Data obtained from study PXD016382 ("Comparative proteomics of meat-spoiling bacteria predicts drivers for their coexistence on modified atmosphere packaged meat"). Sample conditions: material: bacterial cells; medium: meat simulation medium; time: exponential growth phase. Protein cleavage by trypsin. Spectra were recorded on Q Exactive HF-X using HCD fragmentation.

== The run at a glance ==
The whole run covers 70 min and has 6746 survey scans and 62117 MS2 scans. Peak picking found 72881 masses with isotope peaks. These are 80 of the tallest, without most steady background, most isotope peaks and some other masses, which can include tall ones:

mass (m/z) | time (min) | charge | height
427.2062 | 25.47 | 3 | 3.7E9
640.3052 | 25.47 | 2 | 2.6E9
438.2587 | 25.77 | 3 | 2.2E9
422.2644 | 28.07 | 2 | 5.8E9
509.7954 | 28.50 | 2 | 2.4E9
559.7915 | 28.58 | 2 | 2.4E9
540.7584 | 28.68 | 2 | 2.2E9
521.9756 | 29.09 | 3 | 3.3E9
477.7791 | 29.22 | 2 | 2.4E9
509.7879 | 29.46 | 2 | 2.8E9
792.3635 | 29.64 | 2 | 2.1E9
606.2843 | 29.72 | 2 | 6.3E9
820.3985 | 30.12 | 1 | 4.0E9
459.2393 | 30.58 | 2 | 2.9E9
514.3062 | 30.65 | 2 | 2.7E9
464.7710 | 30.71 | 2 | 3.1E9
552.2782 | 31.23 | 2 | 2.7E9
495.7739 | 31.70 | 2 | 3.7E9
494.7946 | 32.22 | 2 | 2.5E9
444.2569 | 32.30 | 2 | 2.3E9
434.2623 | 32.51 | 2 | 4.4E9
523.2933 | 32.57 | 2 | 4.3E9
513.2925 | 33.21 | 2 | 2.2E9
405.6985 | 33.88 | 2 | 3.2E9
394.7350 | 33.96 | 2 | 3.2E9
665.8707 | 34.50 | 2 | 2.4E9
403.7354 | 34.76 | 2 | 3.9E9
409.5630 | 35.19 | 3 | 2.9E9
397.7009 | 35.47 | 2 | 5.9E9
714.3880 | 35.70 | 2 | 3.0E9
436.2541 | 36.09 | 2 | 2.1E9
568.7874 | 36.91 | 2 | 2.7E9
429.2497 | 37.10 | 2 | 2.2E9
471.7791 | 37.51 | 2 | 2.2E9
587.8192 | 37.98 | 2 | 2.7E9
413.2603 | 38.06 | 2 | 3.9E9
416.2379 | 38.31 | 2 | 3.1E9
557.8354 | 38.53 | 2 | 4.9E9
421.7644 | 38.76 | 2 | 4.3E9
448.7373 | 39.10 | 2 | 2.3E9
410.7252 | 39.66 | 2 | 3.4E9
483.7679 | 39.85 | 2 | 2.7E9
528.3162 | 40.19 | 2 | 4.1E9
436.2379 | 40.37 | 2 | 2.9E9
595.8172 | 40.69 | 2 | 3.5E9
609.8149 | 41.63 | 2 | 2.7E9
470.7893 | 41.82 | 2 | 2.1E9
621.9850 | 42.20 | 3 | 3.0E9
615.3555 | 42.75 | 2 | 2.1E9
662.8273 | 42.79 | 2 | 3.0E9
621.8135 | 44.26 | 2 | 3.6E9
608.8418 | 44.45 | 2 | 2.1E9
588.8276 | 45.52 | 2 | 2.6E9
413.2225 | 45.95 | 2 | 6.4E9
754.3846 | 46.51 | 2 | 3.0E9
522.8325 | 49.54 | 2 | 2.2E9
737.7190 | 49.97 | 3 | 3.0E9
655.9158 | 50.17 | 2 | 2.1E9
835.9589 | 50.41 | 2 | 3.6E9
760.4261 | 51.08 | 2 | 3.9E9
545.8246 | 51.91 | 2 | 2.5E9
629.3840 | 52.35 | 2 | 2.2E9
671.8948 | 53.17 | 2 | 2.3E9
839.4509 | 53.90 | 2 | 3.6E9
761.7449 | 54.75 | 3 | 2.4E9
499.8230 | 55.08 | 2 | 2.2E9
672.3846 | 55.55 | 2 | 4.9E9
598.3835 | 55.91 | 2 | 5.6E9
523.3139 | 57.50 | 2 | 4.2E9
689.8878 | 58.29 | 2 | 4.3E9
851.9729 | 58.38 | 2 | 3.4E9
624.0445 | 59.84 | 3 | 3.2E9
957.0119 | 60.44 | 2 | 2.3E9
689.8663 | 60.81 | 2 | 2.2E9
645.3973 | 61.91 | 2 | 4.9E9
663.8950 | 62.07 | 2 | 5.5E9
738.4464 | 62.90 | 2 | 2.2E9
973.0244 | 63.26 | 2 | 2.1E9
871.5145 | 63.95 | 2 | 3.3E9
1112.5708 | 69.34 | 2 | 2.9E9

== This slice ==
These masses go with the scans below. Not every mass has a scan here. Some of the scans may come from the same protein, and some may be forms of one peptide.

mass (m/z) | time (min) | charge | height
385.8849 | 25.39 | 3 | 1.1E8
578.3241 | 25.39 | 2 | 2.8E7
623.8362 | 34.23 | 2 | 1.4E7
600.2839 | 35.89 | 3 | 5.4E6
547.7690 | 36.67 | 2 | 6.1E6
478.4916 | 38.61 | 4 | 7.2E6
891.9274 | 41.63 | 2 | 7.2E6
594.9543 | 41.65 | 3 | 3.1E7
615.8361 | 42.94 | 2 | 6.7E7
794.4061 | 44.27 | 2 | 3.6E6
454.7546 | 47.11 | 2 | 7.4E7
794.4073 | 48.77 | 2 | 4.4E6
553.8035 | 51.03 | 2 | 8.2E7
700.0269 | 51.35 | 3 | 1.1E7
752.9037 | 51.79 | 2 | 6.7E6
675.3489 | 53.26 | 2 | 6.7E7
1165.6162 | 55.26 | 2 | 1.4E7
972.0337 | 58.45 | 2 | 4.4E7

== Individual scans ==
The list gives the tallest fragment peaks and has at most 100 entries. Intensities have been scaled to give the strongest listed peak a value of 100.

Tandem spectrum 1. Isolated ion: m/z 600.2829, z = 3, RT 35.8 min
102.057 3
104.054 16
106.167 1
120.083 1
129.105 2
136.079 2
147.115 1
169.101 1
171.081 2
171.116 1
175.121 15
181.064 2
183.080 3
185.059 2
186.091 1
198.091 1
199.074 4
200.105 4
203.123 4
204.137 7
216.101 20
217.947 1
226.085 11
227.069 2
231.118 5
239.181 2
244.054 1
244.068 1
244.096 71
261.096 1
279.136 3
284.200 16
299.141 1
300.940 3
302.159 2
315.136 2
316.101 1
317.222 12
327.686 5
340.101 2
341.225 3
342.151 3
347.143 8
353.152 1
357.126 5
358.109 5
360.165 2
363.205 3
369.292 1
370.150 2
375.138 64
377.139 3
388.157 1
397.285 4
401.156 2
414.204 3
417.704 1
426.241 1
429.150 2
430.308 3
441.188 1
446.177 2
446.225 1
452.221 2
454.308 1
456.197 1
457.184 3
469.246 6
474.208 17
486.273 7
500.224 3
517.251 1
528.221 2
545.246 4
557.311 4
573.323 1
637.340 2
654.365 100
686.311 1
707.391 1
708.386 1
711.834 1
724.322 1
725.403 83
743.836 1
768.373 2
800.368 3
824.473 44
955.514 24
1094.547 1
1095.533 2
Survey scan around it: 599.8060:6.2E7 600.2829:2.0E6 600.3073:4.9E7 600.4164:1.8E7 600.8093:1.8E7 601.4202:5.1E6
Assignment: AQLDFDEQKAEEM(ox)TK
Estimated confidence: 0.90
Explained peaks: 102.057 (Imm-E) | 104.054 (Imm-M) | 120.083 (Imm-F) | 147.115 (y1) | 183.080 (b2-NH3) | 200.105 (b2) | 417.704 (y7-H2O^2) | 686.311 (y11^2) | 711.834 (y12-CH4SO^2) | 724.322 (y6) | 743.836 (y12^2) | 768.373 (y13-CH4SO^2) | 800.368 (y13^2)

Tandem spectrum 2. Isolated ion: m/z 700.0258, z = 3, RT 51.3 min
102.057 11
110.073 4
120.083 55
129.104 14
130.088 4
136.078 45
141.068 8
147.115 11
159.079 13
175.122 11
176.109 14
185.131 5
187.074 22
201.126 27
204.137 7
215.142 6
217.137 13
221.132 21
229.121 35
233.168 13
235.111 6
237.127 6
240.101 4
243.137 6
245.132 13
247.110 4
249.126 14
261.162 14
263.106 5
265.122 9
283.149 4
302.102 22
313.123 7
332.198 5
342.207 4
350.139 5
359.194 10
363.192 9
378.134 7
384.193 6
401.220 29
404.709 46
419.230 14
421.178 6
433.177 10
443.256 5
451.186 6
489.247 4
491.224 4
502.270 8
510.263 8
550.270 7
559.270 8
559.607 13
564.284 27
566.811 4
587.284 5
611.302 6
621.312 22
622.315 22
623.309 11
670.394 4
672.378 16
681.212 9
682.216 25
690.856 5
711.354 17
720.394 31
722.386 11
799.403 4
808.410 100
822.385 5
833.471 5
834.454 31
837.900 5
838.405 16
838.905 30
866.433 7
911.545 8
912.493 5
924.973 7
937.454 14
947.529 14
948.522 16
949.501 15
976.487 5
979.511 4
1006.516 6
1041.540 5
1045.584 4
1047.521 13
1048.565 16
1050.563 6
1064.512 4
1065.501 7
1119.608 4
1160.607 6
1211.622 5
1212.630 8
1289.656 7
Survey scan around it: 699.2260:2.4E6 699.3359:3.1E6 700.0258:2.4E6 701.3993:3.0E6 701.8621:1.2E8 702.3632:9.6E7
Assignment: FTGQGEKLDALEPFYPER with an M+1 precursor
Estimated confidence: 0.99
Explained peaks: 102.057 (Imm-E) | 120.083 (Imm-F) | 136.078 (Imm-Y) | 175.122 (y1) | 221.132 (a2) | 249.126 (b2) | 384.193 (y3-NH3) | 401.220 (y3) | 404.709 (y6^2) | 564.284 (y4) | 711.354 (y5) | 808.410 (y6) | 924.973 (y16^2) | 937.454 (y7) | 976.487 (b9) | 1047.521 (b10) | 1160.607 (b11) | 1289.656 (b12)

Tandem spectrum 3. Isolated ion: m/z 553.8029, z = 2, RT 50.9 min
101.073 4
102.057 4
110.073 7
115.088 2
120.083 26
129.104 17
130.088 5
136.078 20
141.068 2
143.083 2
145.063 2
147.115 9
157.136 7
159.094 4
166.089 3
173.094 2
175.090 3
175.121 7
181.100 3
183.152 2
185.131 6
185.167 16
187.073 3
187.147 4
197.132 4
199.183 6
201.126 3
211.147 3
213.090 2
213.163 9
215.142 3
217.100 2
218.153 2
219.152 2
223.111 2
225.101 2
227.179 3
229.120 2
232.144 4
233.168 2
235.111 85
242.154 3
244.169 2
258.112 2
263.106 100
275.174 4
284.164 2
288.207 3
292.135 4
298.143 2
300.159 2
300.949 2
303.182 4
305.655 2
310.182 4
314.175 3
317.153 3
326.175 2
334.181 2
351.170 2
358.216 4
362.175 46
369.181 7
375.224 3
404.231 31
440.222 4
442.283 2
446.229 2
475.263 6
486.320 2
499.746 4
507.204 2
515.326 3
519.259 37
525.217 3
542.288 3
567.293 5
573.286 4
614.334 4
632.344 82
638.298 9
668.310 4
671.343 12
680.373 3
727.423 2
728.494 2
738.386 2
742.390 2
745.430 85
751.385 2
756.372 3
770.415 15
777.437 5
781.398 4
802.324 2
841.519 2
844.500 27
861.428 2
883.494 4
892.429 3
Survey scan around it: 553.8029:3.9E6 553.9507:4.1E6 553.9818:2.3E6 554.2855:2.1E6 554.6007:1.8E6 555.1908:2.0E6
Assignment: DFVIIDTAGR
Estimated confidence: 0.99
Explained peaks: 120.083 (Imm-F) | 173.094 (TA internal) | 175.121 (y1) | 185.167 (VI-CO internal) | 199.183 (II-CO internal) | 201.126 (ID-CO internal) | 213.163 (VI internal) | 227.179 (II internal) | 229.120 (ID internal) | 232.144 (y2) | 235.111 (a2) | 263.106 (b2) | 303.182 (y3) | 334.181 (a3) | 362.175 (b3) | 404.231 (y4) | 475.263 (b4) | 519.259 (y5) | 614.334 (y6-H2O) | 632.344 (y6) | 727.423 (y7-H2O) | 745.430 (y7) | 844.500 (y8)

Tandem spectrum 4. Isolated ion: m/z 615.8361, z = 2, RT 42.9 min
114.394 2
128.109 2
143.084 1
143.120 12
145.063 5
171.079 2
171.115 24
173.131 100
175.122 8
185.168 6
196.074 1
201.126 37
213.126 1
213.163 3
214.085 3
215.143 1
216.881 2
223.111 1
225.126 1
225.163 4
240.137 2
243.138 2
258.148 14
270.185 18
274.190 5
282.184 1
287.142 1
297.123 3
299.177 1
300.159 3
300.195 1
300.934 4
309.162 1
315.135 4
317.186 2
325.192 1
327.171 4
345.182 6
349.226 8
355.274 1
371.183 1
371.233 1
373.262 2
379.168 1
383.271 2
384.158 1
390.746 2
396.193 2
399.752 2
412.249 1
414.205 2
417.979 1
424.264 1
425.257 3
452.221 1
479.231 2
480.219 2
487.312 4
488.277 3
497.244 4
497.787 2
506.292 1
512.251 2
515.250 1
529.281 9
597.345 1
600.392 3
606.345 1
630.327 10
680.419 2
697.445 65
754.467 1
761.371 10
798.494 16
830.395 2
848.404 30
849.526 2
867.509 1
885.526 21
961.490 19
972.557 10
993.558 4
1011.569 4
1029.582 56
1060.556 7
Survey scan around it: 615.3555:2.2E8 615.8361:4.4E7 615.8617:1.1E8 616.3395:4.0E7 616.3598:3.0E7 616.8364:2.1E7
Assignment: AVVLSMTPQER
Estimated confidence: 0.99
Explained peaks: 143.120 (a2) | 171.115 (b2) | 175.122 (y1) | 270.185 (b3) | 282.184 (VLS-H2O internal) | 287.142 (y2-NH3) | 300.195 (VLS internal) | 309.162 (TPQ-H2O internal) | 327.171 (TPQ internal) | 355.274 (a4) | 383.271 (b4) | 512.251 (y4-NH3) | 529.281 (y4) | 630.327 (y5) | 761.371 (y6) | 830.395 (y7-H2O) | 848.404 (y7) | 961.490 (y8) | 1060.556 (y9)
Probably co-isolated: SLGSSTPINVVR, charge 2, m/z 615.36; its peaks: 201.126 (b2) | 258.148 (b3) | 274.190 (y2) | 345.182 (b4) | 373.262 (y3) | 600.392 (y5) | 697.445 (y6) | 798.494 (y7) | 885.526 (y8) | 972.557 (y9) | 1029.582 (y10)

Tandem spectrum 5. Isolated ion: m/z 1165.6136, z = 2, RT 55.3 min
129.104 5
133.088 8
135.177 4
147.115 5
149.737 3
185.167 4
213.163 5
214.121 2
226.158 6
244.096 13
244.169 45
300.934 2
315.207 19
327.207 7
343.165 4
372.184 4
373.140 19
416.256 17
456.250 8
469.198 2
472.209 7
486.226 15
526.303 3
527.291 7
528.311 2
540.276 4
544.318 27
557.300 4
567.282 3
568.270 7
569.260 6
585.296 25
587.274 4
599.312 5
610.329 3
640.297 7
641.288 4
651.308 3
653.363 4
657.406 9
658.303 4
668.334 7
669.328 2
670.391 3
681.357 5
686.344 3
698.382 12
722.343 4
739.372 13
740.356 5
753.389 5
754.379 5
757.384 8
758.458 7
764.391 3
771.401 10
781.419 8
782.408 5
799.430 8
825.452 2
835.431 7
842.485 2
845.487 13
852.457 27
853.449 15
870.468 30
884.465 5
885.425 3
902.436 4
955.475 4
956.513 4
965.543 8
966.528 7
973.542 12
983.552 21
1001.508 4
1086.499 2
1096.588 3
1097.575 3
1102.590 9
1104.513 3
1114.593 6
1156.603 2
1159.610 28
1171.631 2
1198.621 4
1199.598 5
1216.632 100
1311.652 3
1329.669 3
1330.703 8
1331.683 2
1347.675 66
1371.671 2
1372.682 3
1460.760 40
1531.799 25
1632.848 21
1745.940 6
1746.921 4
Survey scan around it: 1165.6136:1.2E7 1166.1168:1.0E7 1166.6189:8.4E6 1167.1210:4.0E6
Assignment: IVNEELTALMGGEQSTIQTAPK
Estimated confidence: 0.99
Explained peaks: 129.104 (y1-H2O) | 147.115 (y1) | 185.167 (a2) | 213.163 (b2) | 214.121 (VN internal) | 226.158 (y2-H2O) | 244.096 (NE internal) | 244.169 (y2) | 315.207 (y3) | 327.207 (b3) | 343.165 (VNE internal) | 372.184 (EEL internal) | 373.140 (NEE internal) | 416.256 (y4) | 456.250 (b4) | 472.209 (VNEE internal) | 486.226 (NEEL internal) | 526.303 (y5-H2O) | 527.291 (y5-NH3) | 544.318 (y5) | 557.300 (a5) | 567.282 (b5-H2O) | 568.270 (b5-NH3) | 585.296 (b5) | 657.406 (y6) | 681.357 (b6-NH3) | 698.382 (b6) | 758.458 (y7) | 781.419 (b7-H2O) | 782.408 (b7-NH3) | 799.430 (b7) | 845.487 (y8) | 852.457 (b8-H2O) | 853.449 (b8-NH3) | 870.468 (b8) | 956.513 (y9-NH3) | 965.543 (b9-H2O) | 966.528 (b9-NH3) | 973.542 (y9) | 983.552 (b9) | 1096.588 (b10-H2O) | 1097.575 (b10-NH3) | 1102.590 (y10) | 1114.593 (b10) | 1156.603 (prec-H2O^2) | 1159.610 (y11) | 1198.621 (y12-H2O) | 1199.598 (y12-NH3) | 1216.632 (y12) | 1329.669 (y13-H2O) | 1347.675 (y13) | 1460.760 (y14) | 1531.799 (y15) | 1632.848 (y16) | 1745.940 (y17)

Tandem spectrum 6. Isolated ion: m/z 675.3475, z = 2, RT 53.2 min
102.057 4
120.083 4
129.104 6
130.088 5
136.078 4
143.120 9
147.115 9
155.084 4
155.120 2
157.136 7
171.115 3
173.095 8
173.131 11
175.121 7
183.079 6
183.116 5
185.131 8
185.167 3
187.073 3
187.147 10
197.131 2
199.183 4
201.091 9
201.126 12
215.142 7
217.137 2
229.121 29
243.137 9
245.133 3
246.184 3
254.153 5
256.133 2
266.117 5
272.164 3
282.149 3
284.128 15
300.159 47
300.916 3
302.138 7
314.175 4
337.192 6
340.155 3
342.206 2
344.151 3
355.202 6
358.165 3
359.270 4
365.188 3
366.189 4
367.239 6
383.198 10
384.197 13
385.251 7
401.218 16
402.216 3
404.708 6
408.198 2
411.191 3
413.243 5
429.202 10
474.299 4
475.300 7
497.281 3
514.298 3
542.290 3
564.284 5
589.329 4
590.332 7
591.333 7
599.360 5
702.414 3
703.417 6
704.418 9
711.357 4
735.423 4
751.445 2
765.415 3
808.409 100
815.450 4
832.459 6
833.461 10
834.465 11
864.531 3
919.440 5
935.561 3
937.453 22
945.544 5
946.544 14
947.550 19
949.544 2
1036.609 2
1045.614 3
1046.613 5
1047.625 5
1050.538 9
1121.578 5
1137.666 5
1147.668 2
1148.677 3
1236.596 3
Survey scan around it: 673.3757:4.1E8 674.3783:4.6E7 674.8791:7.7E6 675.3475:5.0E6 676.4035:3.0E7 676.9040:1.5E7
Assignment: LDALEPFYPER
Estimated confidence: 0.99
Explained peaks: 102.057 (Imm-E) | 120.083 (Imm-F) | 136.078 (Imm-Y) | 157.136 (AL-CO internal) | 175.121 (y1) | 185.131 (AL internal) | 187.073 (DA internal) | 201.126 (a2) | 215.142 (LE-CO internal) | 217.137 (PF-CO internal) | 229.121 (b2) | 243.137 (LE internal) | 245.133 (PF internal) | 272.164 (a3) | 282.149 (b3-H2O) | 300.159 (b3) | 314.175 (ALE internal) | 384.197 (y3-NH3) | 385.251 (a4) | 401.218 (y3) | 404.708 (y6^2) | 408.198 (PFY internal) | 413.243 (b4) | 429.202 (DALE internal) | 542.290 (b5) | 564.284 (y4) | 711.357 (y5) | 808.409 (y6) | 919.440 (y7-H2O) | 937.453 (y7) | 1050.538 (y8) | 1121.578 (y9) | 1236.596 (y10)

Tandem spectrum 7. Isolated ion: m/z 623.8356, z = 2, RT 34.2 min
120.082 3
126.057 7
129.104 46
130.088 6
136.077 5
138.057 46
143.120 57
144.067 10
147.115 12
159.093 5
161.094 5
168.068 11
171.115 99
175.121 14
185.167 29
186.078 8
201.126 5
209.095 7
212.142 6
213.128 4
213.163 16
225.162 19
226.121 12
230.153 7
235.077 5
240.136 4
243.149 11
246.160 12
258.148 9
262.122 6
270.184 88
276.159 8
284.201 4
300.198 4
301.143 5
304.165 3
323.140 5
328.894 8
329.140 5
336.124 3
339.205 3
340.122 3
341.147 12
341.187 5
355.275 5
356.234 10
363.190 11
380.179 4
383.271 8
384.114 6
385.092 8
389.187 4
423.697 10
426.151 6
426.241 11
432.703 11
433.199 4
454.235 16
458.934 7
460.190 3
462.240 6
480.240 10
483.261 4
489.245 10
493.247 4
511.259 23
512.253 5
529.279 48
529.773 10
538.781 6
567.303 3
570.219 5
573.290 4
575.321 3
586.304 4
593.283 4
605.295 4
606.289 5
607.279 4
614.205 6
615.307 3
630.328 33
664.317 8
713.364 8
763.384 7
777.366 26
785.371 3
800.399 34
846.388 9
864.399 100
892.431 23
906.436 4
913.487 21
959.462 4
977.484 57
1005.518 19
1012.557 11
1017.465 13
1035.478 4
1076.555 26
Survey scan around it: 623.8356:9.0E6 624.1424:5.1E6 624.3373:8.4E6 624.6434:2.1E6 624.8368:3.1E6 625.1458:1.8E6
Relative to scan 4, the neutral mass is about 16.00 Da heavier. Shared peaks include scan 4's b2, b3, b4, y1, y4 and y5. Shifted by that mass: that scan's y6 to 777.366, y7 to 864.399, y8 to 977.484, y9 to 1076.555.
Assignment: AVVLSM(ox)TPQER
Estimated confidence: 0.99
Explained peaks: 143.120 (a2) | 171.115 (b2) | 175.121 (y1) | 185.167 (VL-CO internal) | 201.126 (LS internal) | 213.163 (VL internal) | 226.121 (PQ internal) | 235.077 (SM(ox) internal) | 270.184 (b3) | 300.198 (VLS internal) | 304.165 (y2) | 336.124 (SM(ox)T internal) | 355.275 (a4) | 380.179 (y6-H2O^2) | 383.271 (b4) | 389.187 (y6^2) | 423.697 (y7-H2O^2) | 432.703 (y7^2) | 480.240 (y8-H2O^2) | 489.245 (y8^2) | 512.253 (y4-NH3) | 529.279 (y4) | 529.773 (y9-H2O^2) | 538.781 (y9^2) | 630.328 (y5) | 713.364 (y6-CH4SO) | 777.366 (y6) | 800.399 (y7-CH4SO) | 846.388 (y7-H2O) | 864.399 (y7) | 913.487 (y8-CH4SO) | 977.484 (y8) | 1012.557 (y9-CH4SO) | 1076.555 (y9)
Probably co-isolated: NKIEVAMTDAR, charge 2, m/z 624.33; its peaks: 243.149 (b2) | 246.160 (y2) | 356.234 (b3) | 462.240 (y4) | 593.283 (y5) | 664.317 (y6) | 763.384 (y7) | 892.431 (y8) | 1005.518 (y9)

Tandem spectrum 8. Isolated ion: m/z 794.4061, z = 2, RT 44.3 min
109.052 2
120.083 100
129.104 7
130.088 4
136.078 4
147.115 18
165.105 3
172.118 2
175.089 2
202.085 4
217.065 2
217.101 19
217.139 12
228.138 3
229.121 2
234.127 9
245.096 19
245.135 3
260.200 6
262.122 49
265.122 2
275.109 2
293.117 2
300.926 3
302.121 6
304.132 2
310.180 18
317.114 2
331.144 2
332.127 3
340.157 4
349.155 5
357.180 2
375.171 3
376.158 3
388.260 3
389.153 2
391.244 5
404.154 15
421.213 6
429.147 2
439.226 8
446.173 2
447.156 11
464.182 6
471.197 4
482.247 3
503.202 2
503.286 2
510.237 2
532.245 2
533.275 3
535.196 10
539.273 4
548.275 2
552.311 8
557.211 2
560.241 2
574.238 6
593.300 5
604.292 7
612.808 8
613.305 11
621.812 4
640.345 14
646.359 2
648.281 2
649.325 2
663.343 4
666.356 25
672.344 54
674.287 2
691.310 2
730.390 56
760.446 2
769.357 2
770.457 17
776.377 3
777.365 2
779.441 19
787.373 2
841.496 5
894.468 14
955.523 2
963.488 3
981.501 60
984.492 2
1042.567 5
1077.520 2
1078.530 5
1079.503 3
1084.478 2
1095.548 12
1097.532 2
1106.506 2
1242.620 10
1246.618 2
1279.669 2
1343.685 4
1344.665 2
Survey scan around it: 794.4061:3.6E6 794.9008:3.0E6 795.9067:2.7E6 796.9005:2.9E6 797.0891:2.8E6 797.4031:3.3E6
Assignment: MIPGM(ox)SNAPGLDQIK
Estimated confidence: 0.90
Explained peaks: 129.104 (y1-H2O) | 130.088 (y1-NH3) | 147.115 (y1) | 217.139 (a2) | 245.135 (b2) | 260.200 (y2) | 388.260 (y3) | 482.247 (b5-CH4SO) | 503.286 (y4) | 640.345 (y13-CH4SO^2) | 663.343 (y13-H2O^2) | 672.344 (y13^2) | 770.457 (y7) | 841.496 (y8) | 955.523 (y9) | 1042.567 (y10) | 1246.618 (y12) | 1343.685 (y13)

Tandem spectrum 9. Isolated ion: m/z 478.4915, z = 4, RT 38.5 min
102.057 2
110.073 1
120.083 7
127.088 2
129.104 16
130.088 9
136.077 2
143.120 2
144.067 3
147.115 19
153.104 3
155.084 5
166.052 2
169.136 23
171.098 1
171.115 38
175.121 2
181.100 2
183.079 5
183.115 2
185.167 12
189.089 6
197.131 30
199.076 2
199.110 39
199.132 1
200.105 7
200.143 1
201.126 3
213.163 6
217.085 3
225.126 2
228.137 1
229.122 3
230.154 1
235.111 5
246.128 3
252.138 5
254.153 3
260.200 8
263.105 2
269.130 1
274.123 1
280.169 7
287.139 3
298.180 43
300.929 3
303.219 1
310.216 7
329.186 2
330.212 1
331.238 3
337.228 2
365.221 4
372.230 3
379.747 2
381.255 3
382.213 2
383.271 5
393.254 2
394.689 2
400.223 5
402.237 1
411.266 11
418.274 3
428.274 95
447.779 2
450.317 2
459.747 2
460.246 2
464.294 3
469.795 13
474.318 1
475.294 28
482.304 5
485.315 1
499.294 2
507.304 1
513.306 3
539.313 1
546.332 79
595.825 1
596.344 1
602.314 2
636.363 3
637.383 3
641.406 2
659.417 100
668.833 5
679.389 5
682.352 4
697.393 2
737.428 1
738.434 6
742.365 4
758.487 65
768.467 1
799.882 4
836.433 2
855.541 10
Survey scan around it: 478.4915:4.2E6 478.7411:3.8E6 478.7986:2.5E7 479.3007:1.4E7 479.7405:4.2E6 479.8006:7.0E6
Relative to scan 1, this peptide measures about 112.11 Da heavier. The peaks in common include scan 1's b2 and y1. Shifted by that mass, divided by the ion's charge: that scan's y6 to 836.433 (y7 here), y11^2 to 742.365 (y12^2 here), y12^2 to 799.882 (y13^2 here).
Assignment: AQLDFDEQKAEEMTKK
Estimated confidence: 0.90
Explained peaks: 102.057 (Imm-E) | 120.083 (Imm-F) | 129.104 (y1-H2O) | 130.088 (y1-NH3) | 147.115 (y1) | 183.079 (b2-NH3) | 200.105 (b2) | 254.153 (y4^2) | 507.304 (y4) | 602.314 (y10-H2O^2) | 668.833 (y11^2) | 742.365 (y12^2) | 799.882 (y13^2) | 836.433 (y7)

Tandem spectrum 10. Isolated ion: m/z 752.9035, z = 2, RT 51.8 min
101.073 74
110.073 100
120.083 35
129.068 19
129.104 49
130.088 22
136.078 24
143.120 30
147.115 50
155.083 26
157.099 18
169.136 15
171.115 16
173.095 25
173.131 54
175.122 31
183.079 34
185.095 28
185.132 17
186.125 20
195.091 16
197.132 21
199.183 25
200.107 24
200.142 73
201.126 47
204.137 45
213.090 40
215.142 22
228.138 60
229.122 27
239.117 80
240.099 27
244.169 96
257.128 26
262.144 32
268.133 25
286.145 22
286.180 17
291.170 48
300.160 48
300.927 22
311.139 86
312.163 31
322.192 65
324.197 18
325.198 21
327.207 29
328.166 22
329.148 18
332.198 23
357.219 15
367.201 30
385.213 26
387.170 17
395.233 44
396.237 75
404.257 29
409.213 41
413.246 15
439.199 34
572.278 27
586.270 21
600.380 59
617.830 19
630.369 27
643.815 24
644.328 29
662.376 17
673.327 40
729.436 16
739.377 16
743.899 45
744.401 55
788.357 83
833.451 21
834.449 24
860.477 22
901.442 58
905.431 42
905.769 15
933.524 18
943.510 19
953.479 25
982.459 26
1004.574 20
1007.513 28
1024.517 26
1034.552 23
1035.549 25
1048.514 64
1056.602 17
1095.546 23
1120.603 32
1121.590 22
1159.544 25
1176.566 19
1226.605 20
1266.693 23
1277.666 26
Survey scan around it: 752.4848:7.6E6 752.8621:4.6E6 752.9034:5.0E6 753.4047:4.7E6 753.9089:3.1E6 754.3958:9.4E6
Assignment: SPTVIM(ox)MVGLQGAGK
Estimated confidence: 0.85
Explained peaks: 101.073 (Imm-Q) | 129.104 (y1-H2O) | 130.088 (y1-NH3) | 147.115 (y1) | 157.099 (a2) | 185.095 (b2) | 186.125 (y2-H2O) | 204.137 (y2) | 268.133 (b3-H2O) | 286.145 (b3) | 332.198 (y4) | 357.219 (a4) | 367.201 (b4-H2O) | 385.213 (b4) | 630.369 (y7) | 729.436 (y8) | 743.899 (prec-H2O^2) | 744.401 (prec-NH3^2) | 860.477 (y9) | 943.510 (y10-CH4SO) | 1007.513 (y10) | 1056.602 (y11-CH4SO) | 1120.603 (y11)
Probably co-isolated: EAQQFIDTYFDK, charge 2, m/z 752.86; its peaks: 262.144 (y2) | 329.148 (b3) | 409.213 (y3) | 572.278 (y4) | 673.327 (y5) | 788.357 (y6) | 901.442 (y7) | 1048.514 (y8) | 1176.566 (y9)

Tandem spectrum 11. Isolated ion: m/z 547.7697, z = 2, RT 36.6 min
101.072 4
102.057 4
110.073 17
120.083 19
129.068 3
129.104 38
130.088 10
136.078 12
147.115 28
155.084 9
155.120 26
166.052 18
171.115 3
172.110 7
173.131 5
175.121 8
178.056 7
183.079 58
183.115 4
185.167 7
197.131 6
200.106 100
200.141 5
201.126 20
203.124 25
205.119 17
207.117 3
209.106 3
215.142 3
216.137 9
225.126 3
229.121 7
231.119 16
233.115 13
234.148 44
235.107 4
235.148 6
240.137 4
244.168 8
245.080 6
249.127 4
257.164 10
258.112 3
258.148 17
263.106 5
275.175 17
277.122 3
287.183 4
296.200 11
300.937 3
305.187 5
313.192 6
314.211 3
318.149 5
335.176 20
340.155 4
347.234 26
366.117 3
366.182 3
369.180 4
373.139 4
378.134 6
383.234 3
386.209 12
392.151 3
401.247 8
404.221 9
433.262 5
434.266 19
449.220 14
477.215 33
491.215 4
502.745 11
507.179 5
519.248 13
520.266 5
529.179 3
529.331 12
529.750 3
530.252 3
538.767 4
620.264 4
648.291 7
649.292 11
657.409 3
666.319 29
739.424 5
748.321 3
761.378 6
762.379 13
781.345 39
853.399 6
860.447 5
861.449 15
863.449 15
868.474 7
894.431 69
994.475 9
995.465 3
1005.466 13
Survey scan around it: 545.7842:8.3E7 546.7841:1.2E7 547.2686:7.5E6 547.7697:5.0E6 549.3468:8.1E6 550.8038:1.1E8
Assignment: AQLDFDEQK with an M+1 precursor
Estimated confidence: 0.99
Explained peaks: 101.072 (Imm-Q) | 102.057 (Imm-E) | 120.083 (Imm-F) | 129.104 (y1-H2O) | 130.088 (y1-NH3) | 147.115 (y1) | 172.110 (a2) | 183.079 (b2-NH3) | 200.106 (b2) | 257.164 (y2-H2O) | 258.148 (y2-NH3) | 275.175 (y2) | 313.192 (b3) | 373.139 (DEQ internal) | 378.134 (DFD internal) | 386.209 (y3-H2O) | 392.151 (FDE internal) | 404.221 (y3) | 502.745 (y8-H2O^2) | 507.179 (DFDE internal) | 519.248 (y4) | 649.292 (y5-NH3) | 666.319 (y5) | 781.345 (y6) | 894.431 (y7) | 1005.466 (y8-NH3)

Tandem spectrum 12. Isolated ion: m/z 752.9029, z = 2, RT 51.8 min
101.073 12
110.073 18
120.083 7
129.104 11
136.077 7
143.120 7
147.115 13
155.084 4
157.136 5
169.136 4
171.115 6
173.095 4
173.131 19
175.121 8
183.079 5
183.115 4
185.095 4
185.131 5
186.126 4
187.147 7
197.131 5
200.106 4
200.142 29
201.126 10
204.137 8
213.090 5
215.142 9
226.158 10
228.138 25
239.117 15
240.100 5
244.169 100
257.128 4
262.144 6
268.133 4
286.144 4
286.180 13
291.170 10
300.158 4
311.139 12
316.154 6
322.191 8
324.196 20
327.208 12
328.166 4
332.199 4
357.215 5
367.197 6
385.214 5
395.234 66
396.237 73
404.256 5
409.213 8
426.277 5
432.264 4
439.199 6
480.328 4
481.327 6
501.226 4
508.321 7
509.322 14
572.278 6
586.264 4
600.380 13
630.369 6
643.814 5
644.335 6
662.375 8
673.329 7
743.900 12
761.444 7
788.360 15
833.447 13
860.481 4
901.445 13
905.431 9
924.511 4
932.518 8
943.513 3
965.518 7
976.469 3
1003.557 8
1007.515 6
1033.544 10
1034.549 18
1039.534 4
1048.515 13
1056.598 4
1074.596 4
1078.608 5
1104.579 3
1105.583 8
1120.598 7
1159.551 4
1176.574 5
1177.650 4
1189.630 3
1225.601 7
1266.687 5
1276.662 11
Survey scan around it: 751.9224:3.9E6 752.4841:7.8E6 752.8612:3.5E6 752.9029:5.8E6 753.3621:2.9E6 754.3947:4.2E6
Same precursor as scan 10 and at about the same time. Recurring here: that scan's b4, y1, y2, y4, y7, y9, y10 and y11.
Assignment: SPTVIM(ox)MVGLQGAGK
Estimated confidence: 0.85
Explained peaks: 101.073 (Imm-Q) | 129.104 (y1-H2O) | 147.115 (y1) | 185.095 (b2) | 186.126 (y2-H2O) | 204.137 (y2) | 268.133 (b3-H2O) | 286.144 (b3) | 332.199 (y4) | 385.214 (b4) | 630.369 (y7) | 743.900 (prec-H2O^2) | 860.481 (y9) | 943.513 (y10-CH4SO) | 1007.515 (y10) | 1056.598 (y11-CH4SO) | 1120.598 (y11)
Probably co-isolated: EAQQFIDTYFDK, charge 2, m/z 752.86; its peaks: 262.144 (y2) | 409.213 (y3) | 572.278 (y4) | 673.329 (y5) | 788.360 (y6) | 901.445 (y7) | 1048.515 (y8) | 1176.574 (y9)

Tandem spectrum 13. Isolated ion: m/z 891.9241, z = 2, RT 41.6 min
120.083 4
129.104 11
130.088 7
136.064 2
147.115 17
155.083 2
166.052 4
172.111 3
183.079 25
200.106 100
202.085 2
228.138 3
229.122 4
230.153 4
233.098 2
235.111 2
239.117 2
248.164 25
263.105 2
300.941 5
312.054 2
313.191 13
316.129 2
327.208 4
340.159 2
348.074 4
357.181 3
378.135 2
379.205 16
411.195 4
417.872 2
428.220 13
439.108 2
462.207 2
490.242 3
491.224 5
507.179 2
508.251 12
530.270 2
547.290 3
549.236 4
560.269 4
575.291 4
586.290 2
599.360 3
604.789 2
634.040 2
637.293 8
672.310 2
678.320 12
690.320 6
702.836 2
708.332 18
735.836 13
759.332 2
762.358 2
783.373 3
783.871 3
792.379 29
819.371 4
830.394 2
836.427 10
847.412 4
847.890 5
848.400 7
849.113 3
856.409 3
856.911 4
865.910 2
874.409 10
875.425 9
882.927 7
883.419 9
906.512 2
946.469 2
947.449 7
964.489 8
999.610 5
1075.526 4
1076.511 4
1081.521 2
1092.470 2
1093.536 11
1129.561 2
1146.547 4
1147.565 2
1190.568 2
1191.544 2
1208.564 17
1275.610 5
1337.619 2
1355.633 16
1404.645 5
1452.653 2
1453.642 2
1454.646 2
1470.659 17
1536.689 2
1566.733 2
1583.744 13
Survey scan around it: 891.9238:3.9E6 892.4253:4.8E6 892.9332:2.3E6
Compared with scan 1, the neutral mass is about 15.99 Da lighter. Recurring here: scan 1's b2 and y1. Moved by the same mass, divided by the ion's charge: that scan's y6 to 708.332, y11^2 to 678.320, y12^2 to 735.836, y13^2 to 792.379.
Assignment: AQLDFDEQKAEEMTK
Estimated confidence: 0.99
Explained peaks: 120.083 (Imm-F) | 129.104 (y1-H2O) | 130.088 (y1-NH3) | 147.115 (y1) | 172.111 (a2) | 183.079 (b2-NH3) | 200.106 (b2) | 229.122 (LD internal) | 230.153 (y2-H2O) | 233.098 (MT internal) | 235.111 (DF-CO internal) | 248.164 (y2) | 263.105 (DF internal) | 313.191 (b3) | 357.181 (QLD internal) | 378.135 (DFD internal) | 379.205 (y3) | 411.195 (b4-NH3) | 428.220 (b4) | 490.242 (y4-H2O) | 491.224 (y4-NH3) | 507.179 (DFDE internal) | 508.251 (y4) | 575.291 (b5) | 604.789 (y10^2) | 637.293 (y5) | 672.310 (b6-H2O) | 678.320 (y11^2) | 690.320 (b6) | 708.332 (y6) | 735.836 (y12^2) | 783.373 (y13-H2O^2) | 783.871 (y13-NH3^2) | 792.379 (y13^2) | 819.371 (b7) | 836.427 (y7) | 847.890 (y14-NH3^2) | 856.409 (y14^2) | 856.911 (y14^2 iso1) | 882.927 (prec-H2O^2) | 883.419 (prec-NH3^2) | 964.489 (y8) | 1075.526 (b9) | 1076.511 (y9-NH3) | 1093.536 (y9) | 1191.544 (y10-NH3) | 1208.564 (y10) | 1275.610 (b11) | 1337.619 (y11-H2O) | 1355.633 (y11) | 1404.645 (b12) | 1452.653 (y12-H2O) | 1453.642 (y12-NH3) | 1454.646 (y12-NH3 iso1) | 1470.659 (y12) | 1566.733 (y13-NH3) | 1583.744 (y13)

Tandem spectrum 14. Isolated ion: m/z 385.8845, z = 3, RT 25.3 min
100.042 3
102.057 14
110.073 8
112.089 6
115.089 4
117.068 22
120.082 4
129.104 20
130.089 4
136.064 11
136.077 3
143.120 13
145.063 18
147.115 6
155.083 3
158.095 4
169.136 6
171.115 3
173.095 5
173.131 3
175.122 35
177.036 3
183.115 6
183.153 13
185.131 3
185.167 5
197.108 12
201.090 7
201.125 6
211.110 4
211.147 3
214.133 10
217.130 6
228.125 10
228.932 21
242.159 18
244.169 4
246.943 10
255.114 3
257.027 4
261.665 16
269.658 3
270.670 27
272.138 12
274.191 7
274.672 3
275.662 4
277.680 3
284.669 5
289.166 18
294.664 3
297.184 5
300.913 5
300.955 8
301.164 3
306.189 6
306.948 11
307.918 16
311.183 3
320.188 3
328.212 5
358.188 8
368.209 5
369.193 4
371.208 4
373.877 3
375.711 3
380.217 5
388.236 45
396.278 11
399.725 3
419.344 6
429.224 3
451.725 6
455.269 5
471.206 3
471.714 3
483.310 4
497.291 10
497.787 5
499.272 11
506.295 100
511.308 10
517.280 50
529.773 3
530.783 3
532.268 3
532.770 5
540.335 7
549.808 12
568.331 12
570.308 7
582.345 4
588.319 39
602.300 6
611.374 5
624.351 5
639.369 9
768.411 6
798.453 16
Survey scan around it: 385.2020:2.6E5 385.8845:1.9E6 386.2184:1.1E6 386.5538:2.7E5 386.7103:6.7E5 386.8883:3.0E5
Assignment: GSGRPIAEVNR
Estimated confidence: 0.99
Explained peaks: 102.057 (Imm-E) | 112.089 (Imm-R-NH3) | 117.068 (a2) | 145.063 (b2) | 158.095 (y1-NH3) | 173.095 (AE-CO internal) | 175.122 (y1) | 183.153 (PI-CO internal) | 185.131 (IA internal) | 201.090 (AE internal) | 211.147 (PI internal) | 214.133 (GR internal) | 228.125 (b5^2) | 272.138 (y2-NH3) | 275.662 (b6-H2O^2) | 284.669 (b6^2) | 289.166 (y2) | 294.664 (y5^2) | 301.164 (SGR internal) | 311.183 (b7-H2O^2) | 320.188 (b7^2) | 358.188 (b4) | 371.208 (y3-NH3) | 388.236 (y3) | 497.291 (y9-H2O^2) | 497.787 (y9-NH3^2) | 499.272 (y4-H2O) | 506.295 (y9^2) | 517.280 (y4) | 540.335 (a6) | 549.808 (y10^2) | 568.331 (b6) | 570.308 (y5-H2O) | 588.319 (y5) | 611.374 (a7) | 639.369 (b7) | 768.411 (b8) | 798.453 (y7)

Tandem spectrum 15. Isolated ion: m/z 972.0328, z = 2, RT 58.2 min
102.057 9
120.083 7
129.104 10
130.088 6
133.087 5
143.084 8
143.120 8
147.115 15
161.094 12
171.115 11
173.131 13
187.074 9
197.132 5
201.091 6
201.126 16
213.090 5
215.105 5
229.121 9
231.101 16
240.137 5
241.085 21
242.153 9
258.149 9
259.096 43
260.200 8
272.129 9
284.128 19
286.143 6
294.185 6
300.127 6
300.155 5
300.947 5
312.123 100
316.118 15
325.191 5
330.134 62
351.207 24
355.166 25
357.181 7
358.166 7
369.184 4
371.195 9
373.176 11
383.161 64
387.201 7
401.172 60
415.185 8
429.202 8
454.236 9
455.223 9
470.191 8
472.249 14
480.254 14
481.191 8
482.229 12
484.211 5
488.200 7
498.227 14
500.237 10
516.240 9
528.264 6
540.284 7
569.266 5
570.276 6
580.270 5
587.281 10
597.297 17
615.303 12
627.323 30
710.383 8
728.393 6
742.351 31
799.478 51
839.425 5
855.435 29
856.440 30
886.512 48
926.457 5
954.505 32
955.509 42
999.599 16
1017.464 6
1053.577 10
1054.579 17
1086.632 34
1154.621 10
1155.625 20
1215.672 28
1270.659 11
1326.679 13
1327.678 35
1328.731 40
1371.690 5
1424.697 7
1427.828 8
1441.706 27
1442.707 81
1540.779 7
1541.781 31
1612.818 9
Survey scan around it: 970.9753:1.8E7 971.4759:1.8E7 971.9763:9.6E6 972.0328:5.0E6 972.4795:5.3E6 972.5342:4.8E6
Assignment: SIGEEVLESLSPSQQVIK
Estimated confidence: 0.99
Explained peaks: 102.057 (Imm-E) | 129.104 (y1-H2O) | 130.088 (y1-NH3) | 147.115 (y1) | 173.131 (a2) | 201.126 (b2) | 240.137 (b3-H2O) | 258.149 (b3) | 260.200 (y2) | 272.129 (SPS internal) | 316.118 (GEE internal) | 358.166 (EEV internal) | 369.184 (b4-H2O) | 415.185 (GEEV internal) | 429.202 (IGEE internal) | 498.227 (b5-H2O) | 516.240 (b5) | 540.284 (PSQQV internal) | 597.297 (b6-H2O) | 615.303 (b6) | 710.383 (b7-H2O) | 728.393 (b7) | 799.478 (y7) | 839.425 (b8-H2O) | 886.512 (y8) | 926.457 (b9-H2O) | 999.599 (y9) | 1086.632 (y10) | 1215.672 (y11) | 1427.828 (y13)
Probably co-isolated: EEAAVNGDTVVIDFEGFK, charge 2, m/z 970.47; its peaks: 259.096 (b2) | 294.185 (y2) | 330.134 (b3) | 351.207 (y3) | 401.172 (b4) | 480.254 (y4) | 627.323 (y5) | 742.351 (y6) | 855.435 (y7) | 954.505 (y8) | 1053.577 (y9) | 1154.621 (y10) | 1326.679 (y12)

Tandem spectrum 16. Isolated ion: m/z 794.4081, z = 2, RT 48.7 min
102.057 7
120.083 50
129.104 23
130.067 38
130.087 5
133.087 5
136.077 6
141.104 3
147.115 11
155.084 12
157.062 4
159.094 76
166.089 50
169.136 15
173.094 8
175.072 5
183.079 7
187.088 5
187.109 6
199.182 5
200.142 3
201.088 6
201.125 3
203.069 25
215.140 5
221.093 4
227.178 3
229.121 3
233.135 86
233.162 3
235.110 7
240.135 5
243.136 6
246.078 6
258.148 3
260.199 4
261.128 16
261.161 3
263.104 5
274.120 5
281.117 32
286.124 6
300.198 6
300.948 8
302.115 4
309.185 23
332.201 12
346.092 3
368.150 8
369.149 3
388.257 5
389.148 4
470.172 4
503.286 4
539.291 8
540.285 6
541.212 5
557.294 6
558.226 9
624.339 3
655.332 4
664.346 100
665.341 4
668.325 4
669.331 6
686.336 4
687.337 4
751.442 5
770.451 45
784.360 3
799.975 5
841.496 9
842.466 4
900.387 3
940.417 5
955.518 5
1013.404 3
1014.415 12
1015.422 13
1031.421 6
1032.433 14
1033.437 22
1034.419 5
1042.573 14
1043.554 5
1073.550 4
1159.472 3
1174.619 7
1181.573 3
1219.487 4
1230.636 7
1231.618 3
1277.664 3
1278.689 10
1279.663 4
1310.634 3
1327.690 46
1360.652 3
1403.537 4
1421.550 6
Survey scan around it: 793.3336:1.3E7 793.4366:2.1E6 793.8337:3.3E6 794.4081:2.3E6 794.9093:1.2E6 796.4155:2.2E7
The same precursor as scan 8, but 4 min later. A modification may sit on another residue here, which would move the fragments between the two sites. The peaks in common include that scan's y1, y2, y3, y4, y7, y8, y9 and y10.
Assignment: M(ox)IPGMSNAPGLDQIK
Estimated confidence: 0.99
Explained peaks: 129.104 (y1-H2O) | 130.087 (y1-NH3) | 147.115 (y1) | 233.135 (a2) | 260.199 (y2) | 261.128 (b2) | 286.124 (PGM internal) | 388.257 (y3) | 503.286 (y4) | 624.339 (PGLDQI internal) | 655.332 (y13-H2O^2) | 664.346 (y13^2) | 770.451 (y7) | 841.496 (y8) | 955.518 (y9) | 1042.573 (y10) | 1230.636 (y12) | 1310.634 (y13-NH3) | 1327.690 (y13)

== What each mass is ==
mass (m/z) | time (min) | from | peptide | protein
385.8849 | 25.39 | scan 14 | GSGRPIAEVNR | ffh
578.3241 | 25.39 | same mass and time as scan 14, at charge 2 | GSGRPIAEVNR | ffh
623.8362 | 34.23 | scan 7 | AVVLSM(ox)TPQER | ffh
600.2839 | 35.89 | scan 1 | AQLDFDEQKAEEM(ox)TK | ffh
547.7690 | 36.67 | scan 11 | AQLDFDEQK with an M+1 precursor | ffh
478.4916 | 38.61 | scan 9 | AQLDFDEQKAEEMTKK | ffh
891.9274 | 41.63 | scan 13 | AQLDFDEQKAEEMTK | ffh
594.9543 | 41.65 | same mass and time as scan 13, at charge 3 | AQLDFDEQKAEEMTK | ffh
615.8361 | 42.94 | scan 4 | AVVLSMTPQER | ffh
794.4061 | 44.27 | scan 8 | MIPGM(ox)SNAPGLDQIK | ffh
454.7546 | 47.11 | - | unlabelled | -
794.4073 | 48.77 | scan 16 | M(ox)IPGMSNAPGLDQIK | ffh
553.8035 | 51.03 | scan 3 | DFVIIDTAGR | ffh
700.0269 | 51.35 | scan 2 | FTGQGEKLDALEPFYPER with an M+1 precursor | ffh
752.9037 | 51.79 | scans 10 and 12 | SPTVIM(ox)MVGLQGAGK | ffh
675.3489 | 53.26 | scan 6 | LDALEPFYPER | ffh
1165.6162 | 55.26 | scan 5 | IVNEELTALMGGEQSTIQTAPK | ffh
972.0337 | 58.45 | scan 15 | SIGEEVLESLSPSQQVIK | ffh

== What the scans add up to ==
- Scans 1, 2, 3, 4, 5, 6, 7, 8, 9, 10, 11, 12, 13, 14, 15 and 16: 12 peptides of Signal recognition particle protein (ffh, A0A2R8A0P3). These scans cover residues 60-114, 186-195, 273-290, 308-323, 353-367, 378-388 and 405-415 of its 472 residues.